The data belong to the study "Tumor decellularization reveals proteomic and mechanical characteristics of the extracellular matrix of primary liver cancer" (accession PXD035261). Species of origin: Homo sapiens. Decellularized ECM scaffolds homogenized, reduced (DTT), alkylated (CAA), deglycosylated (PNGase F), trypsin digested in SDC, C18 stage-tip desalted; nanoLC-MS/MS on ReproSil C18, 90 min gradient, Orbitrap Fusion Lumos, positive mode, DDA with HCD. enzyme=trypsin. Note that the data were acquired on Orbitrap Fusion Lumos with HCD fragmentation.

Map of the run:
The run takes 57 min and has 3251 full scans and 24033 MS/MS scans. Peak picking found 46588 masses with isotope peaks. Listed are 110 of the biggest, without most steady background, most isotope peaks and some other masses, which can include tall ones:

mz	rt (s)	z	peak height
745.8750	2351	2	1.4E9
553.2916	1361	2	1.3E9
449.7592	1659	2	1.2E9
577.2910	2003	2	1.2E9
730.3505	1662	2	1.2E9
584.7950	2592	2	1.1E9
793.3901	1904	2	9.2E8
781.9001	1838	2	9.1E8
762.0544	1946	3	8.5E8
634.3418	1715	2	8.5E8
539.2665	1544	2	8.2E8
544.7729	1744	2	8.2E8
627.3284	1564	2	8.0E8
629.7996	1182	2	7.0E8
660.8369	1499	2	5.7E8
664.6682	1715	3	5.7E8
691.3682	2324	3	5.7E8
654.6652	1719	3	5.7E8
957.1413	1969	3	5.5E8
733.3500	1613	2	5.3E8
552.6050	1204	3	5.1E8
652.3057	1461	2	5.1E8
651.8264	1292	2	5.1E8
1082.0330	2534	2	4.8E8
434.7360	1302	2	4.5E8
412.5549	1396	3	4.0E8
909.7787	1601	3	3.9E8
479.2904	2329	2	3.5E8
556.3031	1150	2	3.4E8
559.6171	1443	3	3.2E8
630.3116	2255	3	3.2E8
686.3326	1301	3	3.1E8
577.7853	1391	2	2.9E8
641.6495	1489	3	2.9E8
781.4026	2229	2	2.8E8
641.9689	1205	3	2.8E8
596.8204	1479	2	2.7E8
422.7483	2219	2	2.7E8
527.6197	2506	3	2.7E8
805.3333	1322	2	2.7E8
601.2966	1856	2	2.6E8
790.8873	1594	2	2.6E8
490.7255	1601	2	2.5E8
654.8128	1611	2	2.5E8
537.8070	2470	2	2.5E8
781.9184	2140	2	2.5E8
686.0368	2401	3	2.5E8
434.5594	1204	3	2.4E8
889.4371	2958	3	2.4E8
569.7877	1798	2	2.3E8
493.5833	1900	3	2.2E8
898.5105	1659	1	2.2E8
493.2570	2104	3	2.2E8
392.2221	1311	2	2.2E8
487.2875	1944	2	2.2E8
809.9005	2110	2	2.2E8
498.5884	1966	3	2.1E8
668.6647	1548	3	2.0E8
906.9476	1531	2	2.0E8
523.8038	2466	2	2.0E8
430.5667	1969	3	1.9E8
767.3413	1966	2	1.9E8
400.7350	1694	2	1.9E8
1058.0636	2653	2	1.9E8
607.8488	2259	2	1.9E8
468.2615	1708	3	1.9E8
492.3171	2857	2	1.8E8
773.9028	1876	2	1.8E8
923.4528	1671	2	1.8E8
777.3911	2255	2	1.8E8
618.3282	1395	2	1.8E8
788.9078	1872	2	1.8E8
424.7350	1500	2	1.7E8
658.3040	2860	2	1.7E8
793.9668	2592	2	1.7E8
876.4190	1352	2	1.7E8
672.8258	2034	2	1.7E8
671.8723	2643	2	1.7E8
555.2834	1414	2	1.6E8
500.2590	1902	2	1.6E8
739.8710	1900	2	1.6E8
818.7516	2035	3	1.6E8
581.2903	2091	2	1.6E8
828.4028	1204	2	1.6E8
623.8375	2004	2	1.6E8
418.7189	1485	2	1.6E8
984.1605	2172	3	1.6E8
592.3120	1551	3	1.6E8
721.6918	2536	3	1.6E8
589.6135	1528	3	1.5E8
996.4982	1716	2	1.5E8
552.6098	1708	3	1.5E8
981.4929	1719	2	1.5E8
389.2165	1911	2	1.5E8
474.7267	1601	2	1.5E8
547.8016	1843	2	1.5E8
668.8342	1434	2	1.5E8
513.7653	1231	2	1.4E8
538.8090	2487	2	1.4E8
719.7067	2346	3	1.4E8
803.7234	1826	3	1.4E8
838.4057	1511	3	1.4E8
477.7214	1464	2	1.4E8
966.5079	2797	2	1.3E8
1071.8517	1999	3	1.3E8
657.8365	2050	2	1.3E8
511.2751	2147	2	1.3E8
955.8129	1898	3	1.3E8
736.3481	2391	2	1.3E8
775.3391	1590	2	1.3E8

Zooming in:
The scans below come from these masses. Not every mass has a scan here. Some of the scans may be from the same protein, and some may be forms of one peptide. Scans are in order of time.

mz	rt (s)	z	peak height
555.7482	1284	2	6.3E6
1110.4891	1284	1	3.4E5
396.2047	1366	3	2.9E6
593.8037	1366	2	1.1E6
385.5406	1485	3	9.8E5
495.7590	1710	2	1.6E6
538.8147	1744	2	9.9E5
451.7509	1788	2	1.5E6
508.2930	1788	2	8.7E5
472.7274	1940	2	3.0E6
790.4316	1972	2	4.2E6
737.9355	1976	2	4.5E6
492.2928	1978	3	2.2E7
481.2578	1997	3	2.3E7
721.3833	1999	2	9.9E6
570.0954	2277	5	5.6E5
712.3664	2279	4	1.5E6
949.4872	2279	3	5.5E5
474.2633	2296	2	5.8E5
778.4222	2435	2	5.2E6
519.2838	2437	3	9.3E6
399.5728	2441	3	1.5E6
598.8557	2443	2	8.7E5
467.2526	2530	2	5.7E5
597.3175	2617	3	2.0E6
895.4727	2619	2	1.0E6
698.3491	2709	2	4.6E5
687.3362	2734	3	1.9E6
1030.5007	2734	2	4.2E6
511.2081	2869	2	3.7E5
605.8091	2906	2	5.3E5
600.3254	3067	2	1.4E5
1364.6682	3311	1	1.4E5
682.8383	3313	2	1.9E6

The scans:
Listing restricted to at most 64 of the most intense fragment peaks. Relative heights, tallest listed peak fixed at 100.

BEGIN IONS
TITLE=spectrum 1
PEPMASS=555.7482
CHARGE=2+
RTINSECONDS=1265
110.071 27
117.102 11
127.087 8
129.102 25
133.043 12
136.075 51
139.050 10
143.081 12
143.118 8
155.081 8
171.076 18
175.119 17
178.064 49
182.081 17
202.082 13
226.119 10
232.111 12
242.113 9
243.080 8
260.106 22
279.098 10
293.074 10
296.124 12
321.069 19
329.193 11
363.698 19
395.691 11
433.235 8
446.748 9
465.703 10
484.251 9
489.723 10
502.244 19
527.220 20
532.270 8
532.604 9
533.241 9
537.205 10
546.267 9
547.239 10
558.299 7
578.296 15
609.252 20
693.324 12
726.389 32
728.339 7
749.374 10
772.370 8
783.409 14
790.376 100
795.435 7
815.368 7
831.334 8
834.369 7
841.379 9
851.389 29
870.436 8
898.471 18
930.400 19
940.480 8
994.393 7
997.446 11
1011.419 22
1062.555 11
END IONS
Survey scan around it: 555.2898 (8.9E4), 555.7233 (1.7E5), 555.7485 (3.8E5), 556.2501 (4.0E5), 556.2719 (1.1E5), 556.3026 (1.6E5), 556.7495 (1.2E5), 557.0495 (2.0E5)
Shortlist:
1. VC[Carbamidomethyl]KNPESNY, probability 99%
Annotated peaks: y(1) = 182.081, y(2) = 296.124, y(5) = 609.252, y(7) = 851.389, y(8) = 1011.419, b(2) = 260.106, b(4) = 502.244, b(6) = 728.339, b(7) = 815.368, y(2)-NH3 = 279.098, y(7)-NH3 = 834.369, y(8)-NH3 = 994.393, a(2) = 232.111, precursor-NH3 2+ = 547.239, imm C(cam) = 133.043, imm Y = 136.075

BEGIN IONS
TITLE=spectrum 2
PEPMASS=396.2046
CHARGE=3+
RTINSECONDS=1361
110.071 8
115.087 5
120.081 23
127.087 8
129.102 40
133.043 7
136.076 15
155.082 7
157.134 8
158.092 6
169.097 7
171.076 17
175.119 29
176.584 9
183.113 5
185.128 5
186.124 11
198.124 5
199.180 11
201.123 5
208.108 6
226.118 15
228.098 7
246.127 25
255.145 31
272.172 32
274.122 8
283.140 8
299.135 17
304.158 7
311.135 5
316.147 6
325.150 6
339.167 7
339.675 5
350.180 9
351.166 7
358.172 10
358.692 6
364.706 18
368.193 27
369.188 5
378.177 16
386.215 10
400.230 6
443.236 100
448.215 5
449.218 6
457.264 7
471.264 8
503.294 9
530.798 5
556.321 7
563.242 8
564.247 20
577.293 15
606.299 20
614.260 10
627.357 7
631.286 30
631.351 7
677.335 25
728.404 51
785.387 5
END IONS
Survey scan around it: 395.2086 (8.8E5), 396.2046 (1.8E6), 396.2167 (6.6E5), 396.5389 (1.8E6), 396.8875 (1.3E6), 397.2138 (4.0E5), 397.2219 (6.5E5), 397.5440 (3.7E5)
Shortlist:
1. C[Carbamidomethyl]LKNDLGNPR, probability 99%
Annotated peaks: y(1) = 175.119, y(2) = 272.172, y(3) = 386.215, y(4) = 443.236, y(5) = 556.321, y(7) = 785.387, b(2) = 274.122, b(5) = 631.286, b(5) 2+ = 316.147, y(1)-NH3 = 158.092, y(2)-NH3 = 255.145, y(3)-NH3 = 369.188, b(5)-NH3 = 614.260, b(8)-H2O 2+ = 449.218, a(1) = 133.043, a(2) = 246.127, int(KND) = 358.172

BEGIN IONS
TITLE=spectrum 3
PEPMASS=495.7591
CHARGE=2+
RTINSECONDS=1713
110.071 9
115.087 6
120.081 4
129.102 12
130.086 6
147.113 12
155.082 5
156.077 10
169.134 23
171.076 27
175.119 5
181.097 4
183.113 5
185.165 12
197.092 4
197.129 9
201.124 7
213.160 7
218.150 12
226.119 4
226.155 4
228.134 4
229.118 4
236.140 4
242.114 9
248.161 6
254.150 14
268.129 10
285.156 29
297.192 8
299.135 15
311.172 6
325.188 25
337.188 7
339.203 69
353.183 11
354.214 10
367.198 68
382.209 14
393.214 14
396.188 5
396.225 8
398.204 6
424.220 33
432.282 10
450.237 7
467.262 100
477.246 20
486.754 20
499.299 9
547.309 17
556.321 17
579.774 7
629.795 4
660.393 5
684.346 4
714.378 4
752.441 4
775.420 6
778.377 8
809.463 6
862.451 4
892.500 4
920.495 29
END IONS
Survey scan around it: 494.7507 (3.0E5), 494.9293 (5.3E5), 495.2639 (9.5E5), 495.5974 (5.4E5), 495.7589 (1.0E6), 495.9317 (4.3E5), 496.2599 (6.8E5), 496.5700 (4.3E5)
Shortlist:
1. QSDLDTLAK, probability 90%
Annotated peaks: y(1) = 147.113, y(2) = 218.150, y(4) = 432.282, y(5) = 547.309, y(6) = 660.393, y(7) = 775.420, y(8) = 862.451, y(1)-H2O = 129.102, y(1)-NH3 = 130.086, y(2)-NH3 = 201.124, precursor-H2O 2+ = 486.754

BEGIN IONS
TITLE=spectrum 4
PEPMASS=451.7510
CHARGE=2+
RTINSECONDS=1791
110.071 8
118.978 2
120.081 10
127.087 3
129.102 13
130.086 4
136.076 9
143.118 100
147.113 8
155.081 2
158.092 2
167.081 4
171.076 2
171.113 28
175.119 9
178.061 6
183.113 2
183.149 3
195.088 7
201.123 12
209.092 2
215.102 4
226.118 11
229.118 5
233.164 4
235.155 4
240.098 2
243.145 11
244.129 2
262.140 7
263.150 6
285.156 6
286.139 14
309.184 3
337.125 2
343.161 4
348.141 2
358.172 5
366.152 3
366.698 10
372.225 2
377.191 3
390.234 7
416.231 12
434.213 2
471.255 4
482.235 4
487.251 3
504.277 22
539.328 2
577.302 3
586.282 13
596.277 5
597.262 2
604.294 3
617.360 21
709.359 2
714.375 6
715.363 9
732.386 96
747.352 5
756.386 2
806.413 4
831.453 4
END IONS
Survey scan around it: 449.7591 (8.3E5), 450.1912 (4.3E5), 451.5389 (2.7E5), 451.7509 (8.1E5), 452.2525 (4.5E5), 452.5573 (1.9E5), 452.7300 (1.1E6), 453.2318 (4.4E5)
Shortlist:
1. AVDINKDK, probability 99%
Annotated peaks: y(1) = 147.113, y(2) = 262.140, y(3) = 390.234, y(4) = 504.277, y(5) = 617.360, y(5) 2+ = 309.184, y(6) = 732.386, y(6) 2+ = 366.698, y(7) = 831.453, y(7) 2+ = 416.231, b(2) = 171.113, b(3) = 286.139, b(7) = 756.386, y(1)-H2O = 129.102, y(1)-NH3 = 130.086, y(2)-H2O = 244.129, y(3)-H2O = 372.225, y(4)-NH3 = 487.251, y(6)-H2O = 714.375, y(6)-NH3 = 715.363, a(2) = 143.118, int(DI-CO) = 201.123, int(VD) = 215.102, int(DI) = 229.118, int(NK) = 243.145, int(DIN) = 343.161, int(NKD) = 358.172, int(DINK) = 471.255

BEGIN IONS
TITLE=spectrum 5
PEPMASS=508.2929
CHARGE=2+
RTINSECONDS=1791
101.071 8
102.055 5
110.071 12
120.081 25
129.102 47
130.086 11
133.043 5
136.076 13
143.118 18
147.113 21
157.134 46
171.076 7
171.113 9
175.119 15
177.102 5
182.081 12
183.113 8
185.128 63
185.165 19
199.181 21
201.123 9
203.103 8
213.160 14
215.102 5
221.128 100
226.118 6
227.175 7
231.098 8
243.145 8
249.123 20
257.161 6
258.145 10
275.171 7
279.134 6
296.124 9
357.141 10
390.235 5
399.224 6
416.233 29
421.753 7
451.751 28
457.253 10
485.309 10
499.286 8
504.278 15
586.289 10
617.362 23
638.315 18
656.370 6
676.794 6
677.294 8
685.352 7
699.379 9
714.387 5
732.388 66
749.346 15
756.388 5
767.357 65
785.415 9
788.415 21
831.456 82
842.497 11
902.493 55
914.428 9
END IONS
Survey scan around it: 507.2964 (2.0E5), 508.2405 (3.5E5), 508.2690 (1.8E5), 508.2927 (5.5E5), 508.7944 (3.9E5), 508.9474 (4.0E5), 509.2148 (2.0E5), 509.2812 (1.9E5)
Against scan 4, this peptide measures about 113.08 Da heavier. The two peak together, so the shorter may have broken off the longer in the ion source. The peaks in common include scan 4's y(1), y(3), y(4), y(5), y(6), y(7) and y(7) 2+. Shifted by that mass: scan 4's b(3) to 399.224 (b(4) here).
Shortlist:
1. IAVDINKDK, probability 99%
Annotated peaks: y(1) = 147.113, y(3) = 390.235, y(4) = 504.278, y(5) = 617.362, y(6) = 732.388, y(7) = 831.456, y(7) 2+ = 416.233, y(8) = 902.493, y(8) 2+ = 451.751, b(2) = 185.128, b(4) = 399.224, y(1)-H2O = 129.102, y(1)-NH3 = 130.086, a(2) = 157.134, precursor-H2O 2+ = 499.286, int(AV-CO) = 143.118, int(AV) = 171.113, int(VD) = 215.102, int(NK) = 243.145

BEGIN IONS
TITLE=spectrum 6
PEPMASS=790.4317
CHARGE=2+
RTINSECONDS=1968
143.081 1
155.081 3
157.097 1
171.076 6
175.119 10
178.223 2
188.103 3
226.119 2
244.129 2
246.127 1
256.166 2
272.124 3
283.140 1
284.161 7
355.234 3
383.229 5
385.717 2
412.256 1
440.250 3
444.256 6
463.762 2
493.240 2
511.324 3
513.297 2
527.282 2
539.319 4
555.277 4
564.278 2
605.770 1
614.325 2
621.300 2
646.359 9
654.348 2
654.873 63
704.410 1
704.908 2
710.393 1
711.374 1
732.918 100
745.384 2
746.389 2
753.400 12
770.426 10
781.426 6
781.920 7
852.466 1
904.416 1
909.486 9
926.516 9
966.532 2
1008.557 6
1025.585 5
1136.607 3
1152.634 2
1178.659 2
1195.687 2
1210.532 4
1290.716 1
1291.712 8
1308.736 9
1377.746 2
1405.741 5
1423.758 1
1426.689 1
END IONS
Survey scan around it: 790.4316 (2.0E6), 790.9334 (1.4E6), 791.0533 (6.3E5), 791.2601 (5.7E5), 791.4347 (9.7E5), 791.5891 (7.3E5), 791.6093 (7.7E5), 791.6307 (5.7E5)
Shortlist:
1. DGVP[Oxidation]GLVGVP[Oxidation]GRP[Oxidation]GVR, probability 75%
2. something else, probability 25%
Annotated peaks: y(1) = 175.119, y(4) = 444.256, y(7) = 770.426, y(9) = 926.516, y(9) 2+ = 463.762, y(10) = 1025.585, y(10) 2+ = 513.297, y(12) = 1195.687, y(13) = 1308.736, y(13) 2+ = 654.873, y(14) 2+ = 704.410, y(15) 2+ = 732.918, b(3) = 272.124, b(6) = 555.277, b(7) = 654.348, b(8) = 711.374, b(12) = 1136.607, b(15) = 1405.741, y(7)-NH3 = 753.400, y(8)-NH3 = 852.466, y(9)-NH3 = 909.486, y(10)-NH3 = 1008.557, y(12)-NH3 = 1178.659, y(13)-NH3 = 1291.712, y(13)-NH3 2+ = 646.359, a(3) = 244.129, a(6) = 527.282, a(15) = 1377.746, precursor-H2O 2+ = 781.426, precursor-NH3 2+ = 781.920, int(P[Oxidation]G-CO) = 143.081, int(GV) = 157.097, int(P[Oxidation]G) = 171.076, int(VGV) = 256.166, int(P[Oxidation]GL) = 284.161, int(VP[Oxidation]GL) = 383.229, int(P[Oxidation]GLVG) = 440.250, int(P[Oxidation]GLVGV) = 539.319, y(14) 2+ 13C = 704.908

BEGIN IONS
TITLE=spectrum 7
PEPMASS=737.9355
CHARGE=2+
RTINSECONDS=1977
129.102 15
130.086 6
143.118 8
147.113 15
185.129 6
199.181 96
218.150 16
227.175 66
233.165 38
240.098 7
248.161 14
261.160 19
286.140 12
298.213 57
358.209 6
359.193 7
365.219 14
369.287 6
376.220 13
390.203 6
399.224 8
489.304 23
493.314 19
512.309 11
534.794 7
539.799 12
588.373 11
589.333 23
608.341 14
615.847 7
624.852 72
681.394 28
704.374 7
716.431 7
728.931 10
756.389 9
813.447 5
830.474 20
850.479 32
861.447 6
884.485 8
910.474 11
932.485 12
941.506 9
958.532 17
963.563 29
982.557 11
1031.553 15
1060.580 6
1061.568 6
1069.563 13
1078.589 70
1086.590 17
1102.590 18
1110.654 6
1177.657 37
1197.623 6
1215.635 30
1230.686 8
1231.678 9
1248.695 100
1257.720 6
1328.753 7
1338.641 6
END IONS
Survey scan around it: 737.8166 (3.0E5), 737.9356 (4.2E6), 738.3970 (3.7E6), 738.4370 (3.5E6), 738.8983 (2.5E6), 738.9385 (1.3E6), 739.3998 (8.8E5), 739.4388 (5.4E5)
Compared with scan 5, this peptide measures about 459.29 Da heavier. Shared peaks include scan 5's y(1). Shifted by that mass, divided by the ion's charge: that scan's y(4) to 963.563 (y(8) here), y(8) 2+ to 681.394 (y(12) 2+ here).
Shortlist:
1. IIAVDINKDKFAK, probability 99%
Annotated peaks: y(1) = 147.113, y(2) = 218.150, y(3) = 365.219, y(4) = 493.314, y(5) = 608.341, y(7) = 850.479, y(8) = 963.563, y(9) = 1078.589, y(9) 2+ = 539.799, y(10) = 1177.657, y(10) 2+ = 589.333, y(11) = 1248.695, y(11) 2+ = 624.852, y(12) 2+ = 681.394, b(2) = 227.175, b(3) = 298.213, b(5) = 512.309, b(9) = 982.557, b(10) = 1110.654, b(11) = 1257.720, b(12) = 1328.753, y(1)-H2O = 129.102, y(1)-NH3 = 130.086, y(9)-H2O = 1060.580, y(9)-NH3 = 1061.568, y(11)-H2O = 1230.686, y(11)-NH3 = 1231.678, y(11)-H2O 2+ = 615.847, a(2) = 199.181, precursor-H2O 2+ = 728.931, int(IA) = 185.129, int(AVD) = 286.140, int(IAVD) = 399.224
Probable second peptide in the scan: FLEQQNQVLQTK, charge 2, m/z 738.40; its peaks: y(2) = 248.161, b(2) = 261.160, y(3) = 376.220, b(3) = 390.203, y(4) = 489.304, y(5) = 588.373, y(6) = 716.431, y(7) = 830.474, y(8) = 958.532, y(9) = 1086.590, y(10) = 1215.635

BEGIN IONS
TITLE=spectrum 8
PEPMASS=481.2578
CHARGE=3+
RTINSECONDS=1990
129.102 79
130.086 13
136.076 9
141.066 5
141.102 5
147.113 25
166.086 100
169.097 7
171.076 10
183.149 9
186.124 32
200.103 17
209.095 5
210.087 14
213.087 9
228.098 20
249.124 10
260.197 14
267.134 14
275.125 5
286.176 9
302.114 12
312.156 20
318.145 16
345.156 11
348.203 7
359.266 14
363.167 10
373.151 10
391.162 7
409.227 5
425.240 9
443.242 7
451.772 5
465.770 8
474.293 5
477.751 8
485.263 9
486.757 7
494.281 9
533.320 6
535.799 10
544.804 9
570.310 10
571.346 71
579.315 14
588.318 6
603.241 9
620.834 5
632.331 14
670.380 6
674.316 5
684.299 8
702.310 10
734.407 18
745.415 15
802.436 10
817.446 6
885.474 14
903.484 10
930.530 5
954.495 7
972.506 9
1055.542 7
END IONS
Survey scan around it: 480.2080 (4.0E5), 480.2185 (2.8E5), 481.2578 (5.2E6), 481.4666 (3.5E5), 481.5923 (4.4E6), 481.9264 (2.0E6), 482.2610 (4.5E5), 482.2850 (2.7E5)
Shortlist:
1. GKPIHHFLGTSTF, probability 99%
Annotated peaks: y(1) = 166.086, y(2) = 267.134, b(2) = 186.124, b(5) = 533.320, b(6) = 670.380, b(7) = 817.446, b(7) 2+ = 409.227, b(8) = 930.530, b(8) 2+ = 465.770, b(9) 2+ = 494.281, b(10) 2+ = 544.804, b(11) 2+ = 588.318, y(2)-H2O = 249.124, b(2)-NH3 = 169.097, b(10)-H2O 2+ = 535.799, b(11)-H2O 2+ = 579.315, int(PIH) = 348.203, int(PIHH) = 485.263, int(PIHHF) = 632.331, int(PIHHFL) = 745.415

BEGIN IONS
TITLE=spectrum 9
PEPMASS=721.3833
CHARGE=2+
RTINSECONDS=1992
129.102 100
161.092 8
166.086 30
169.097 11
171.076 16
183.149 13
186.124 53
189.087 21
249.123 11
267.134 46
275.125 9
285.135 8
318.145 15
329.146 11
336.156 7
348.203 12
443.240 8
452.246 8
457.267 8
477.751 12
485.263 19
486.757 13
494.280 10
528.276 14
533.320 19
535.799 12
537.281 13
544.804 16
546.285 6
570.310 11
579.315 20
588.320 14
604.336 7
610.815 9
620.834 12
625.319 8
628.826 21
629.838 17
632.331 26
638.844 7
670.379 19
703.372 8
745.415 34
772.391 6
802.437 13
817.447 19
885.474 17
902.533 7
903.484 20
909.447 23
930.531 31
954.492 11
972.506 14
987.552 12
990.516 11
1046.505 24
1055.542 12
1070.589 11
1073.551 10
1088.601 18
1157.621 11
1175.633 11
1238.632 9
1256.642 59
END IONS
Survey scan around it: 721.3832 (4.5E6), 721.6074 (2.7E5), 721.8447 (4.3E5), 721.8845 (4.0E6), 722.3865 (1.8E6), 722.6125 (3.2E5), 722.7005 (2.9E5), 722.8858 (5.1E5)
Same neutral mass as scan 8, in a different charge state and at about the same time. The peaks in common include that scan's b(6), b(7), b(8), b(9) 2+, b(10) 2+, b(11) 2+, y(1) and y(2).
Shortlist:
1. GKPIHHFLGTSTF, probability 99%
Annotated peaks: y(1) = 166.086, y(2) = 267.134, y(6) = 625.319, y(7) = 772.391, y(8) = 909.447, y(9) = 1046.505, y(11) = 1256.642, y(11) 2+ = 628.826, b(2) = 186.124, b(5) = 533.320, b(6) = 670.379, b(7) = 817.447, b(8) = 930.531, b(9) = 987.552, b(9) 2+ = 494.280, b(10) = 1088.601, b(10) 2+ = 544.804, b(11) = 1175.633, b(11) 2+ = 588.320, b(12) 2+ = 638.844, y(2)-H2O = 249.123, y(3)-H2O = 336.156, y(11)-H2O = 1238.632, b(2)-NH3 = 169.097, b(10)-H2O = 1070.589, b(10)-H2O 2+ = 535.799, b(11)-H2O = 1157.621, b(11)-H2O 2+ = 579.315, b(12)-H2O 2+ = 629.838, a(8) = 902.533, int(TS-CO) = 161.092, int(TS-H2O) = 171.076, int(TS) = 189.087, int(HH) = 275.125, int(HF) = 285.135, int(PIH) = 348.203, int(PIHH) = 485.263, int(PIHHF) = 632.331, int(PIHHFL) = 745.415

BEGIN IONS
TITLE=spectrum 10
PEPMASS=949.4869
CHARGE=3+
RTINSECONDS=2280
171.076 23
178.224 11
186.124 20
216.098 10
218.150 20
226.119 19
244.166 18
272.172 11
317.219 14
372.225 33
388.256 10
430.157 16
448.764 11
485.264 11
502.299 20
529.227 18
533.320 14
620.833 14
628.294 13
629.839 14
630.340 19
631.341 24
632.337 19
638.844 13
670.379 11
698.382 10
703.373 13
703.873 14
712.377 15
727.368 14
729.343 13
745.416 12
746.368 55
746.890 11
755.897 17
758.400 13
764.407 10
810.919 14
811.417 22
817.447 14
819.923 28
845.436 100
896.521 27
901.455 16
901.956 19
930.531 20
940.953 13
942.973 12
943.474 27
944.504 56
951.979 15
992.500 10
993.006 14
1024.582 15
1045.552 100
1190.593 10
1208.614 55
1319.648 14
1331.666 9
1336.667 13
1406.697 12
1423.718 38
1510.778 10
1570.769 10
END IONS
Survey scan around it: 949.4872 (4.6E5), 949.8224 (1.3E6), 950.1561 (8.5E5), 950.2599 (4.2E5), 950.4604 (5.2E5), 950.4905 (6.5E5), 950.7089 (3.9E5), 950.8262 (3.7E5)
Compared with scan 9, this peptide measures about 1404.69 Da heavier. The peaks in common include scan 9's b(2), b(5), b(6), b(7), b(8) and b(12) 2+. Shifted by that mass: scan 9's y(1) to 1570.769 (y(14) here).
Shortlist:
1. GKPIHHFLGTSTFSQYTVVDENAVAK, probability 99%
Annotated peaks: y(2) = 218.150, y(3) = 317.219, y(4) = 388.256, y(5) = 502.299, y(6) = 631.341, y(7) = 746.368, y(8) = 845.436, y(9) = 944.504, y(10) = 1045.552, y(11) = 1208.614, y(12) = 1336.667, y(13) = 1423.718, y(14) = 1570.769, b(2) = 186.124, b(5) = 533.320, b(6) = 670.379, b(7) = 817.447, b(8) = 930.531, b(12) 2+ = 638.844, b(13) 2+ = 712.377, b(14) = 1510.778, b(14) 2+ = 755.897, b(15) 2+ = 819.923, b(16) 2+ = 901.455, b(17) 2+ = 951.979, y(7)-NH3 = 729.343, y(12)-NH3 = 1319.648, b(12)-H2O 2+ = 629.839, b(13)-H2O 2+ = 703.373, b(14)-H2O 2+ = 746.890, b(15)-H2O 2+ = 810.919, b(15)-NH3 2+ = 811.417, b(17)-H2O 2+ = 942.973, b(18)-H2O 2+ = 992.500, b(18)-NH3 2+ = 993.006, int(SQ) = 216.098, int(DENA) = 430.157, int(PIHH) = 485.264, int(PIHHFL) = 745.416, b(12)-H2O 2+ 13C = 630.340, b(13)-H2O 2+ 13C = 703.873, b(16) 2+ 13C = 901.956, b(17)-H2O 2+ 13C = 943.474

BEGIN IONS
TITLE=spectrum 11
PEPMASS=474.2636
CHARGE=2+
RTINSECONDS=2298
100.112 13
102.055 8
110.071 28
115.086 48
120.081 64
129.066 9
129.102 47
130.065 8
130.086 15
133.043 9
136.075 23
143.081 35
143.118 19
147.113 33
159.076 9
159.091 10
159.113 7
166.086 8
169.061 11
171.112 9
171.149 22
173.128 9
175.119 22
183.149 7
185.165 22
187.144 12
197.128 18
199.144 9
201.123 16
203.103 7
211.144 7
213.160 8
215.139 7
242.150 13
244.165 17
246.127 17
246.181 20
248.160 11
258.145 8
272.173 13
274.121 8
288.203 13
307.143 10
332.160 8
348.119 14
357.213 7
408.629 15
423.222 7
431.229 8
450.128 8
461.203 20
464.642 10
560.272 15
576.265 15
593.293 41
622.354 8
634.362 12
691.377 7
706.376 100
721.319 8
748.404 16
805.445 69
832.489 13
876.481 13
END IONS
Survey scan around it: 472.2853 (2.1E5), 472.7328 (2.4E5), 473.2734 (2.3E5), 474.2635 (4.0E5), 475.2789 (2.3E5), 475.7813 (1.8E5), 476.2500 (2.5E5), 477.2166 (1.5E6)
Shortlist:
1. AAVLW[Dioxidation]EVK, probability 90%
Annotated peaks: y(1) = 147.113, y(2) = 246.181, y(4) = 593.293, y(5) = 706.376, y(6) = 805.445, y(7) = 876.481, b(2) = 143.081, b(3) = 242.150, y(1)-H2O = 129.102, y(1)-NH3 = 130.086, y(3)-H2O = 357.213, y(4)-NH3 = 576.265, a(2) = 115.086, int(VLW[Dioxidation]) = 431.229, int(LW[Dioxidation]E) = 461.203, int(VLW[Dioxidation]E) = 560.272, imm E = 102.055, imm W = 159.091

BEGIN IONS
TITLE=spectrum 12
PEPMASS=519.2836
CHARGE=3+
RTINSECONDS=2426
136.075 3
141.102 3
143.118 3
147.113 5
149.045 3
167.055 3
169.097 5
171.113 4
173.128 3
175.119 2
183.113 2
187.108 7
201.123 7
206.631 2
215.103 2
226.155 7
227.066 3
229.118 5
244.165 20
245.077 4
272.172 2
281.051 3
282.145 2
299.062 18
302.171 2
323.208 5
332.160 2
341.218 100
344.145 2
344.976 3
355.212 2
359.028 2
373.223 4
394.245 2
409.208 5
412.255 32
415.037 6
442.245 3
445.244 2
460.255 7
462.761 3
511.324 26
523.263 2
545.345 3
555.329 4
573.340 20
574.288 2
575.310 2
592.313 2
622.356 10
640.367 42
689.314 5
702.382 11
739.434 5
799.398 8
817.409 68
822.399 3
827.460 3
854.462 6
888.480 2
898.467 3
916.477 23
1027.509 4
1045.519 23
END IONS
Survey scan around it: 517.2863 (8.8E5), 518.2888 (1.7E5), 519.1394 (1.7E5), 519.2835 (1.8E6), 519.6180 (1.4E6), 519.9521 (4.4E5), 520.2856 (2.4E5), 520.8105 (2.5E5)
Shortlist:
1. KPFSIEDVEVAPPK, probability 99%
Annotated peaks: y(1) = 147.113, y(2) = 244.165, y(3) = 341.218, y(3) 2+ = 171.113, y(4) = 412.255, y(4) 2+ = 206.631, y(5) = 511.324, y(6) = 640.367, y(7) = 739.434, y(8) = 854.462, y(11) 2+ = 592.313, b(2) = 226.155, b(3) = 373.223, b(4) = 460.255, b(5) = 573.340, b(6) = 702.382, b(7) = 817.409, b(7) 2+ = 409.208, b(8) = 916.477, b(9) = 1045.519, b(9) 2+ = 523.263, y(3)-H2O = 323.208, y(4)-H2O = 394.245, y(6)-H2O = 622.356, b(3)-H2O = 355.212, b(4)-H2O = 442.245, b(5)-H2O = 555.329, b(7)-H2O = 799.398, b(8)-H2O = 898.467, b(9)-H2O = 1027.509, a(5) = 545.345, a(8) = 888.480, int(AP-CO) = 141.102, int(AP) = 169.097, int(SI-CO) = 173.128, int(SI-H2O) = 183.113, int(DV-CO) = 187.108, int(SI) = 201.123, int(DV) = 215.103, int(ED-H2O) = 227.066, int(VE) = 229.118, int(ED) = 245.077, int(PFS) = 332.160, int(EDV) = 344.145, int(PFSI) = 445.244, int(PFSIE) = 574.288, int(PFSIED) = 689.314

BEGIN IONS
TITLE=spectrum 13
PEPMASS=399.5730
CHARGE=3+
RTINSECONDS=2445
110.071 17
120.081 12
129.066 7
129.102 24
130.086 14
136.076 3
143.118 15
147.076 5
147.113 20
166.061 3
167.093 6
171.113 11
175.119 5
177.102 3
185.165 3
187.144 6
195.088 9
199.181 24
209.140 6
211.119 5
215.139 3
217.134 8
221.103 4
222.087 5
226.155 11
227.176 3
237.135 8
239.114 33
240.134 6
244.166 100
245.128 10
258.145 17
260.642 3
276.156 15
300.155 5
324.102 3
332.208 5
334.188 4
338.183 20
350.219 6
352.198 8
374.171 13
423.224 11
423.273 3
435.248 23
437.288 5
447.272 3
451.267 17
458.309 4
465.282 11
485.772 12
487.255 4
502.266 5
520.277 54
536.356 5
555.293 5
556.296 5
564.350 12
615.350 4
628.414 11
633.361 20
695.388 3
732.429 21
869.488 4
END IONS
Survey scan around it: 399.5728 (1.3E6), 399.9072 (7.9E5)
Shortlist:
1. LITHVLPFEK, probability 99%
Annotated peaks: y(1) = 147.113, y(2) = 276.156, y(3) = 423.224, y(4) = 520.277, y(4) 2+ = 260.642, y(5) = 633.361, y(6) = 732.429, y(7) = 869.488, y(7) 2+ = 435.248, y(8) 2+ = 485.772, b(2) = 227.176, b(4) = 465.282, b(5) = 564.350, y(1)-H2O = 129.102, y(1)-NH3 = 130.086, y(2)-H2O = 258.145, y(4)-H2O = 502.266, y(5)-H2O = 615.350, b(4)-H2O = 447.272, a(2) = 199.181, a(4) = 437.288, a(5) = 536.356, int(IT-CO) = 187.144, int(HV-CO) = 209.140, int(TH-CO) = 211.119, int(IT) = 215.139, int(PF-CO) = 217.134, int(TH-H2O) = 221.103, int(HV) = 237.135, int(TH) = 239.114, int(PF) = 245.128, int(ITH-H2O) = 334.188, int(THV) = 338.183, int(HVL) = 350.219, int(ITH) = 352.198, int(PFE) = 374.171, int(ITHV) = 451.267, int(LPFE) = 487.255, imm H = 110.071, imm F = 120.081

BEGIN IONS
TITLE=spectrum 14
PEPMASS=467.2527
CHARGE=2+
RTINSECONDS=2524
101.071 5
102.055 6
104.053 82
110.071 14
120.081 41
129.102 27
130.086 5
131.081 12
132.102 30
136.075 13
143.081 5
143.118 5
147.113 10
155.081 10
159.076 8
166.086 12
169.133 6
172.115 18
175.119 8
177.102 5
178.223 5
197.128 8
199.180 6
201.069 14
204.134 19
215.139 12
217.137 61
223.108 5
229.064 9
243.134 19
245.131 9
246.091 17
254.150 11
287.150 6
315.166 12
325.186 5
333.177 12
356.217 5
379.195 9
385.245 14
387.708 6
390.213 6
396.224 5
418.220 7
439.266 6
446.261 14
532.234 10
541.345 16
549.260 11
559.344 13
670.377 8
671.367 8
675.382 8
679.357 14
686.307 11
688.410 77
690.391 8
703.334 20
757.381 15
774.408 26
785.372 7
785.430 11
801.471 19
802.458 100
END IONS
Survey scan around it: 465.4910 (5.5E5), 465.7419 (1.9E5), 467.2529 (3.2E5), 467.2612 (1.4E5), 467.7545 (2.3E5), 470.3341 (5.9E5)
Shortlist:
1. MNFRPGVL, probability 99%
Annotated peaks: y(1) = 132.102, y(4) = 385.245, y(5) = 541.345, y(6) = 688.410, y(7) = 802.458, b(2) = 246.091, b(4) = 549.260, b(6) = 703.334, y(7)-NH3 = 785.430, b(2)-NH3 = 229.064, b(4)-NH3 = 532.234, b(6)-NH3 = 686.307, b(7)-NH3 = 785.372, int(PG) = 155.081, int(PGV) = 254.150, int(NFR) = 418.220, imm M = 104.053, imm F = 120.081

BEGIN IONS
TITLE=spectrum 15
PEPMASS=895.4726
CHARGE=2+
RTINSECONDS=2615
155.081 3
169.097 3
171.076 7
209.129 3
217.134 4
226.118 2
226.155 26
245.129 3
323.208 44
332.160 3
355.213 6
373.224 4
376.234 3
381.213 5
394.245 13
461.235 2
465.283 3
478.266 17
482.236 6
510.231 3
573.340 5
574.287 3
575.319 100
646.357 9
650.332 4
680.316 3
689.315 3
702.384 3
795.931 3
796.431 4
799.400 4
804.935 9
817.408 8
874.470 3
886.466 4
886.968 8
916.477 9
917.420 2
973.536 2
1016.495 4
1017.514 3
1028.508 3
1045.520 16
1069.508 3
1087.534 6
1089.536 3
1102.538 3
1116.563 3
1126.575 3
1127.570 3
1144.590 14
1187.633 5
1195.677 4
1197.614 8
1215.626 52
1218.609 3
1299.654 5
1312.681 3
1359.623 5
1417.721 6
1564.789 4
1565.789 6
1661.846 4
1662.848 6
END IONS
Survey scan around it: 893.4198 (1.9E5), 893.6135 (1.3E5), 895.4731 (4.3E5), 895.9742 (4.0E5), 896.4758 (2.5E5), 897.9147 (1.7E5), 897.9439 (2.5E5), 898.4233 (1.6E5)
Relative to scan 12, the neutral mass is about 234.10 Da heavier. Recurring here: scan 12's b(2), b(3), b(5), b(6), b(7), b(8) and b(9). Shifted by that mass: that scan's y(1) to 381.213 (y(3) here), y(2) to 478.266 (y(4) here), y(3) to 575.319 (y(5) here), y(4) to 646.357 (y(6) here), y(6) to 874.470 (y(8) here).
Shortlist:
1. KPFSIEDVEVAPPKAY, probability 99%
Annotated peaks: y(3) = 381.213, y(4) = 478.266, y(5) = 575.319, y(6) = 646.357, y(8) = 874.470, y(9) = 973.536, y(13) = 1417.721, y(14) = 1564.789, y(15) = 1661.846, b(2) = 226.155, b(3) = 373.224, b(5) = 573.340, b(6) = 702.384, b(7) = 817.408, b(8) = 916.477, b(9) = 1045.520, b(10) = 1144.590, b(11) = 1215.626, b(12) = 1312.681, b(15) 2+ = 804.935, y(4)-NH3 = 461.235, b(2)-NH3 = 209.129, b(3)-H2O = 355.213, b(7)-H2O = 799.400, b(10)-H2O = 1126.575, b(10)-NH3 = 1127.570, b(11)-H2O = 1197.614, b(15)-H2O 2+ = 795.931, a(11) = 1187.633, precursor-H2O 2+ = 886.466, int(AP) = 169.097, int(PF-CO) = 217.134, int(PF) = 245.129, int(PPK) = 323.208, int(PFS) = 332.160, int(APPK) = 394.245, int(PFSIE) = 574.287, int(PFSIED) = 689.315, b(15)-H2O 2+ 13C = 796.431, precursor-H2O 2+ 13C = 886.968, y(14) 13C = 1565.789, y(15) 13C = 1662.848

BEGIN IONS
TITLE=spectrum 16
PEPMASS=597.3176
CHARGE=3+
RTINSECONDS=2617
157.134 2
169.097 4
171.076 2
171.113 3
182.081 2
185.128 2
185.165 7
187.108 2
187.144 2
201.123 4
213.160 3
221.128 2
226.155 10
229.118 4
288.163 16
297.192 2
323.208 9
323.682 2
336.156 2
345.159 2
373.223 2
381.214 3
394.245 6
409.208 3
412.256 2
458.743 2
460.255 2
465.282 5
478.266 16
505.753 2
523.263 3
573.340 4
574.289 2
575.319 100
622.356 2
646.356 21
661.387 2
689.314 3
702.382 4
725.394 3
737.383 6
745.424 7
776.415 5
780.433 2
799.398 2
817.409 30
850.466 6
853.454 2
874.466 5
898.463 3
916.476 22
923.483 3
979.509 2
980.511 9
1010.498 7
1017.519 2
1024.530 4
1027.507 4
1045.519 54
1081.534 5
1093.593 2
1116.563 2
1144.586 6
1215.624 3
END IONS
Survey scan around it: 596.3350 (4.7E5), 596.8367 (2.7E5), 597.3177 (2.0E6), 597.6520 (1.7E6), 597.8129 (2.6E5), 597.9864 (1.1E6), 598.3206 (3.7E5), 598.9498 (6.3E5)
The same neutral mass as scan 15, at another charge and at about the same time. Recurring here: scan 15's b(9), b(10), b(11), y(3), y(4), y(5), y(6) and y(8).
Shortlist:
1. KPFSIEDVEVAPPKAY, probability 99%
Annotated peaks: y(1) = 182.081, y(3) = 381.214, y(4) = 478.266, y(5) = 575.319, y(5) 2+ = 288.163, y(6) = 646.356, y(6) 2+ = 323.682, y(7) = 745.424, y(8) = 874.466, b(2) = 226.155, b(3) = 373.223, b(4) = 460.255, b(5) = 573.340, b(6) = 702.382, b(7) = 817.409, b(7) 2+ = 409.208, b(8) = 916.476, b(8) 2+ = 458.743, b(9) = 1045.519, b(9) 2+ = 523.263, b(10) = 1144.586, b(11) = 1215.624, b(7)-H2O = 799.398, b(8)-H2O = 898.463, b(9)-H2O = 1027.507, a(9) = 1017.519, int(AP) = 169.097, int(VA) = 171.113, int(SI) = 201.123, int(VE) = 229.118, int(PKA) = 297.192, int(PPK) = 323.208, int(APPK) = 394.245, int(PFSIE) = 574.289, int(PFSIED) = 689.314

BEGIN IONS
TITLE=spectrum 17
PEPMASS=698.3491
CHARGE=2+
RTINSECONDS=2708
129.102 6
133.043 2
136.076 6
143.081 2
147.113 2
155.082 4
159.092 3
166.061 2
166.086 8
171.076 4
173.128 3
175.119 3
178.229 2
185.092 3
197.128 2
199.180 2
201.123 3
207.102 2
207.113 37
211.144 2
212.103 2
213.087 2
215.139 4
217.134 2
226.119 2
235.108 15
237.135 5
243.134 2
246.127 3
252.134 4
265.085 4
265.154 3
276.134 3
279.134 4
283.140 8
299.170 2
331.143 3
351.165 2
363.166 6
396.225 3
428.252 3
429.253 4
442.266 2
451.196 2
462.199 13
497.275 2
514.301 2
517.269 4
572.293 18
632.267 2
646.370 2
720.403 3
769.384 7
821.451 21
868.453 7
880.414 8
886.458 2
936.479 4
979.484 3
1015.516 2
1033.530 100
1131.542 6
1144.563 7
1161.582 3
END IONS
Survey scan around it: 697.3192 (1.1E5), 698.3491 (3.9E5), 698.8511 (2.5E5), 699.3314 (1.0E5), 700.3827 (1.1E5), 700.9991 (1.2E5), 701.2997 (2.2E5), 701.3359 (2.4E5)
Shortlist:
1. SFQPDTGRIEVF, probability 99%
Annotated peaks: y(1) = 166.086, y(2) = 265.154, y(6) = 720.403, y(7) = 821.451, y(8) = 936.479, y(9) = 1033.530, y(9) 2+ = 517.269, y(10) = 1161.582, b(2) = 235.108, b(3) = 363.166, b(10) = 1131.542, y(9)-H2O = 1015.516, y(10)-NH3 = 1144.563, y(10)-H2O 2+ = 572.293, a(2) = 207.113, int(PD-CO) = 185.092, int(PD) = 213.087, int(IE-CO) = 215.139, int(QP) = 226.119, int(IE) = 243.134, int(FQ) = 276.134

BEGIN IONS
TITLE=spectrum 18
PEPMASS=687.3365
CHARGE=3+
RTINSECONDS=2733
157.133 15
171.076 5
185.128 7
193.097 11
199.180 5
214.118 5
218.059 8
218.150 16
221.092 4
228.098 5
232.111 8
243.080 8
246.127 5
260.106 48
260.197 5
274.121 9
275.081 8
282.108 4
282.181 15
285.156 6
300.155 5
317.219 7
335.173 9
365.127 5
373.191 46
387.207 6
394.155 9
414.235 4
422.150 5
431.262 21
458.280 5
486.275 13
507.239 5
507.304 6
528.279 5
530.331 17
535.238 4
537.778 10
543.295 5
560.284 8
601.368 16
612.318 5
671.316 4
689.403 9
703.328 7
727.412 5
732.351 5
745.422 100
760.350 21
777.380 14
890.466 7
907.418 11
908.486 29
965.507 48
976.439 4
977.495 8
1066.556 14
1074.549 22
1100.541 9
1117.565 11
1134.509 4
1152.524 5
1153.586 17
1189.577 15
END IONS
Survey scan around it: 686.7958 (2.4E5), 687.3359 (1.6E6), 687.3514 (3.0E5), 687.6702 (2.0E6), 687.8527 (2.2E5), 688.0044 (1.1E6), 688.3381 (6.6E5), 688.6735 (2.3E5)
Shortlist:
1. VC[Carbamidomethyl]LIGC[Carbamidomethyl]GFSTGYGSAVNVAK, probability 99%
Annotated peaks: y(2) = 218.150, y(3) = 317.219, y(4) = 431.262, y(5) = 530.331, y(6) = 601.368, y(8) = 745.422, y(9) = 908.486, y(10) = 965.507, y(11) = 1066.556, y(12) = 1153.586, b(2) = 260.106, b(3) = 373.191, b(4) = 486.275, b(5) = 543.295, b(6) = 703.328, b(7) = 760.350, b(8) = 907.418, b(11) = 1152.524, y(4)-NH3 = 414.235, y(8)-H2O = 727.412, b(9)-H2O = 976.439, b(11)-H2O = 1134.509, a(2) = 232.111, a(4) = 458.280, a(7) = 732.351, int(GY-CO) = 193.097, int(VN) = 214.118, int(GC[Carbamidomethyl]) = 218.059, int(GY) = 221.092, int(C[Carbamidomethyl]L-CO) = 246.127, int(C[Carbamidomethyl]L) = 274.121, int(GC[Carbamidomethyl]G) = 275.081, int(AVN) = 285.156, int(C[Carbamidomethyl]GF) = 365.127, int(C[Carbamidomethyl]LI) = 387.207, int(GC[Carbamidomethyl]GF) = 422.150

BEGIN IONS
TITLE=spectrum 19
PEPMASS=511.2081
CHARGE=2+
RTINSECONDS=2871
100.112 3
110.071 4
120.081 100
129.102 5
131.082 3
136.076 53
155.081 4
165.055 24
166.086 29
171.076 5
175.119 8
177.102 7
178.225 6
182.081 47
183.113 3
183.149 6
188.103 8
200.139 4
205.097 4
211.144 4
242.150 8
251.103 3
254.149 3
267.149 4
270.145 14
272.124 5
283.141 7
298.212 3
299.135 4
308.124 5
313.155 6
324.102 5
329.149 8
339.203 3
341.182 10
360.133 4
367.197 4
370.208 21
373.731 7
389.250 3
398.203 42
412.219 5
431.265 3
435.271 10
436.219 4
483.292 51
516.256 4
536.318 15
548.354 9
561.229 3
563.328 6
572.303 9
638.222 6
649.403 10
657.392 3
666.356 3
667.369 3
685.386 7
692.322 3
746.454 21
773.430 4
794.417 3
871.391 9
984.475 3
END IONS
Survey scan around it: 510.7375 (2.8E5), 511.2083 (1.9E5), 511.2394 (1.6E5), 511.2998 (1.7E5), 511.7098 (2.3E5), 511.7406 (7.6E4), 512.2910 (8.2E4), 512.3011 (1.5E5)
Shortlist:
1. YC[Carbamidomethyl]AQDAFF, probability 40%
2. something else, probability 60%
Annotated peaks: y(1) = 166.086, y(2) = 313.155, b(2) = 324.102, b(5) = 638.222, int(C[Carbamidomethyl]AQ) = 360.133, imm F = 120.081, imm Y = 136.076

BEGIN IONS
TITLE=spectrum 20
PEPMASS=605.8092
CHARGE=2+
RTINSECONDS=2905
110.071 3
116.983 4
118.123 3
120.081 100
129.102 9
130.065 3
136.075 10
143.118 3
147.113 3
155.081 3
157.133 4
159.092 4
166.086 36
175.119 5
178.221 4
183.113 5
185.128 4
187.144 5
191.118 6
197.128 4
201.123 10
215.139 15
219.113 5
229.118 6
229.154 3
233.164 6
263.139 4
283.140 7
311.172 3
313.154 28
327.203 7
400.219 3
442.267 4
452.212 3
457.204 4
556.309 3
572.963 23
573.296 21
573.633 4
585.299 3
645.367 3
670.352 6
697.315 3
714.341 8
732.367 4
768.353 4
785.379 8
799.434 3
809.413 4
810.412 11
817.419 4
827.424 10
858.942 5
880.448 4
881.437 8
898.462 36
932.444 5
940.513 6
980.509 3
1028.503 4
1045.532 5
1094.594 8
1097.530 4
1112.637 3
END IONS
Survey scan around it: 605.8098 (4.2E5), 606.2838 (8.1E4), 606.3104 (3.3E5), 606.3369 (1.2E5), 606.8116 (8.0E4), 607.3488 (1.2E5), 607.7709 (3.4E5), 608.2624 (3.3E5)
Shortlist:
1. LDNNKELAFF, probability 99%
Annotated peaks: y(1) = 166.086, y(2) = 313.154, y(9) = 1097.530, b(2) = 229.118, b(4) = 457.204, b(5) = 585.299, b(6) = 714.341, b(7) = 827.424, b(8) = 898.462, b(9) = 1045.532, b(6)-NH3 = 697.315, b(7)-H2O = 809.413, b(8)-H2O = 880.448, b(8)-NH3 = 881.437, b(9)-NH3 = 1028.503, a(2) = 201.123, a(7) = 799.434, int(LA-CO) = 157.133, int(LA) = 185.128, int(AF-CO) = 191.118, int(AF) = 219.113, int(KELA) = 442.267, imm F = 120.081

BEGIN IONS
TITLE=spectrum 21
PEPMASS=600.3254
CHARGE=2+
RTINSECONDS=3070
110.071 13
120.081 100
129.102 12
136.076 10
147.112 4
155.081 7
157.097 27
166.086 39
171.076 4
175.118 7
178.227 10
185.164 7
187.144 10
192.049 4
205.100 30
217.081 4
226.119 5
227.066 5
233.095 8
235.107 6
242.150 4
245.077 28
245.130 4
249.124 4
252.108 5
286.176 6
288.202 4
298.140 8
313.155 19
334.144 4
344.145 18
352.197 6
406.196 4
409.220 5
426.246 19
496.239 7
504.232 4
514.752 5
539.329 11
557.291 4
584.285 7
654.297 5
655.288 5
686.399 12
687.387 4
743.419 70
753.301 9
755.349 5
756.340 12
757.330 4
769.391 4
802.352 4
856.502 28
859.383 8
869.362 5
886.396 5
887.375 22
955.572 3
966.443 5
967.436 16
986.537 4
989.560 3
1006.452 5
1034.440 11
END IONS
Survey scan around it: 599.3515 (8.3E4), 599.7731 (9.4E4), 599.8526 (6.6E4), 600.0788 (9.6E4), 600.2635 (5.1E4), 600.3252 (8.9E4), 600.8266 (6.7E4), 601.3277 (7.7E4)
Shortlist:
1. EDVLGFLPGPR, probability 99%
Annotated peaks: y(1) = 175.118, y(4) = 426.246, y(5) = 539.329, y(6) = 686.399, y(7) = 743.419, y(8) = 856.502, y(9) = 955.572, b(2) = 245.077, b(3) = 344.145, y(4)-NH3 = 409.220, b(2)-H2O = 227.066, b(5)-H2O = 496.239, a(2) = 217.081, int(PG) = 155.081, imm F = 120.081

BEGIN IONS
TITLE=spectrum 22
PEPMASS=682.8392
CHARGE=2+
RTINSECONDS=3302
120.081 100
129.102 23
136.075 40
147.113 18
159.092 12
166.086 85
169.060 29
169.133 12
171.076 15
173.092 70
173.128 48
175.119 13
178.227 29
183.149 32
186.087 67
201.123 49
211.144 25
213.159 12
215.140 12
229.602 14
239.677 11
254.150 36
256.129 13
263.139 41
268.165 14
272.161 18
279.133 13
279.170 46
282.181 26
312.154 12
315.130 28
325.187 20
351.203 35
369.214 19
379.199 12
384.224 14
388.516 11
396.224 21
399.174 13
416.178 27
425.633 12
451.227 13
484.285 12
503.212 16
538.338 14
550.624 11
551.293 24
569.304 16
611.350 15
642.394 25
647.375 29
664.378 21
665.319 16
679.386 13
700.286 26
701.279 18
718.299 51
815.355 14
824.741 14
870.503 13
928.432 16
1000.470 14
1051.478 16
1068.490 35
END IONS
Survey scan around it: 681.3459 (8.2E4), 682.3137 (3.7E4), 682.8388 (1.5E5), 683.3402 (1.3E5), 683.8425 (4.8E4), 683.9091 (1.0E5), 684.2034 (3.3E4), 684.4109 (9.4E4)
Shortlist:
1. GQETSTNPIASIF, probability 99%
Annotated peaks: y(1) = 166.086, y(2) = 279.170, y(6) = 647.375, b(2) = 186.087, b(3) = 315.130, b(4) = 416.178, b(5) = 503.212, b(7) = 718.299, b(8) = 815.355, b(9) = 928.432, b(2)-NH3 = 169.060, b(7)-H2O = 700.286, b(7)-NH3 = 701.279, b(11)-H2O = 1068.490, int(IAS-H2O) = 254.150, int(IAS) = 272.161, int(PIA) = 282.181, int(NPI) = 325.187, int(PIAS) = 369.214, int(NPIA) = 396.224, imm F = 120.081

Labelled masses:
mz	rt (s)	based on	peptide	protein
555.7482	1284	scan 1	VC[Carbamidomethyl]KNPESNY	ADH1B
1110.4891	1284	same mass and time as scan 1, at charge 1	VC[Carbamidomethyl]KNPESNY	ADH1B
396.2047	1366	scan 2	C[Carbamidomethyl]LKNDLGNPR	ADH1B (or a close relative)
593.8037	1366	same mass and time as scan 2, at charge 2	C[Carbamidomethyl]LKNDLGNPR	ADH1B (or a close relative)
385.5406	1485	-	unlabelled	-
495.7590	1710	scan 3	QSDLDTLAK	OTC
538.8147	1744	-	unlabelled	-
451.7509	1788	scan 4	AVDINKDK	ADH1B (or a close relative)
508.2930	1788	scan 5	IAVDINKDK	ADH1B (or a close relative)
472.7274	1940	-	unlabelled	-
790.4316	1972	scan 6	DGVP[Oxidation]GLVGVP[Oxidation]GRP[Oxidation]GVR (uncertain)	COL21A1, if the peptide is right
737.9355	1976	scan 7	IIAVDINKDKFAK	ADH1B (or a close relative)
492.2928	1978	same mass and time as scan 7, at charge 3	IIAVDINKDKFAK	ADH1B (or a close relative)
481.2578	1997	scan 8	GKPIHHFLGTSTF	ADH1B
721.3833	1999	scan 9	GKPIHHFLGTSTF	ADH1B
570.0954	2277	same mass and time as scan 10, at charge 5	GKPIHHFLGTSTFSQYTVVDENAVAK	ADH1B
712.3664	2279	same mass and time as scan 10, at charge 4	GKPIHHFLGTSTFSQYTVVDENAVAK	ADH1B
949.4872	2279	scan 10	GKPIHHFLGTSTFSQYTVVDENAVAK	ADH1B
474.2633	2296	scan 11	AAVLW[Dioxidation]EVK	ADH1B
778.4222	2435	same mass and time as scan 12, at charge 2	KPFSIEDVEVAPPK	ADH1B
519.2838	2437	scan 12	KPFSIEDVEVAPPK	ADH1B
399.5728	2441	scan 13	LITHVLPFEK	ADH1B (or a close relative)
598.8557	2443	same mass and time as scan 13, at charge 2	LITHVLPFEK	ADH1B (or a close relative)
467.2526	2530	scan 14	MNFRPGVL	ITIH4
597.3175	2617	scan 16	KPFSIEDVEVAPPKAY	ADH1B
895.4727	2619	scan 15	KPFSIEDVEVAPPKAY	ADH1B
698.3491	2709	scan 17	SFQPDTGRIEVF	PC
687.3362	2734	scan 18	VC[Carbamidomethyl]LIGC[Carbamidomethyl]GFSTGYGSAVNVAK	ADH1B (or a close relative)
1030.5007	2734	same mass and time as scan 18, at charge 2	VC[Carbamidomethyl]LIGC[Carbamidomethyl]GFSTGYGSAVNVAK	ADH1B (or a close relative)
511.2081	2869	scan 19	YC[Carbamidomethyl]AQDAFF (only a guess)	ECH1, if the peptide is right
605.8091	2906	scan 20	LDNNKELAFF	IDH1
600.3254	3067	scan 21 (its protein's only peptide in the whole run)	EDVLGFLPGPR	PALM3 (rests on one peptide)
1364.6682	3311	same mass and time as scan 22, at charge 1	GQETSTNPIASIF	IDH1
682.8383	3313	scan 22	GQETSTNPIASIF	IDH1

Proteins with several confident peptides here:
- Scans 1, 2, 4, 5, 7, 8, 9, 10, 11, 12, 13, 15, 16 and 18: 12 peptides of All-trans-retinol dehydrogenase [NAD(+)] ADH1B (ADH1B, P00325). These scans cover residues 12-35, 103-121, 135-160, 170-189, 220-232 and 346-355 of its 375 residues. 6 of the peptides could also come from a close relative.
- Scans 20 and 22: 2 peptides of Isocitrate dehydrogenase [NADP] cytoplasmic (IDH1, O75874). These scans cover residues 322-334 and 346-355 of its 414 residues.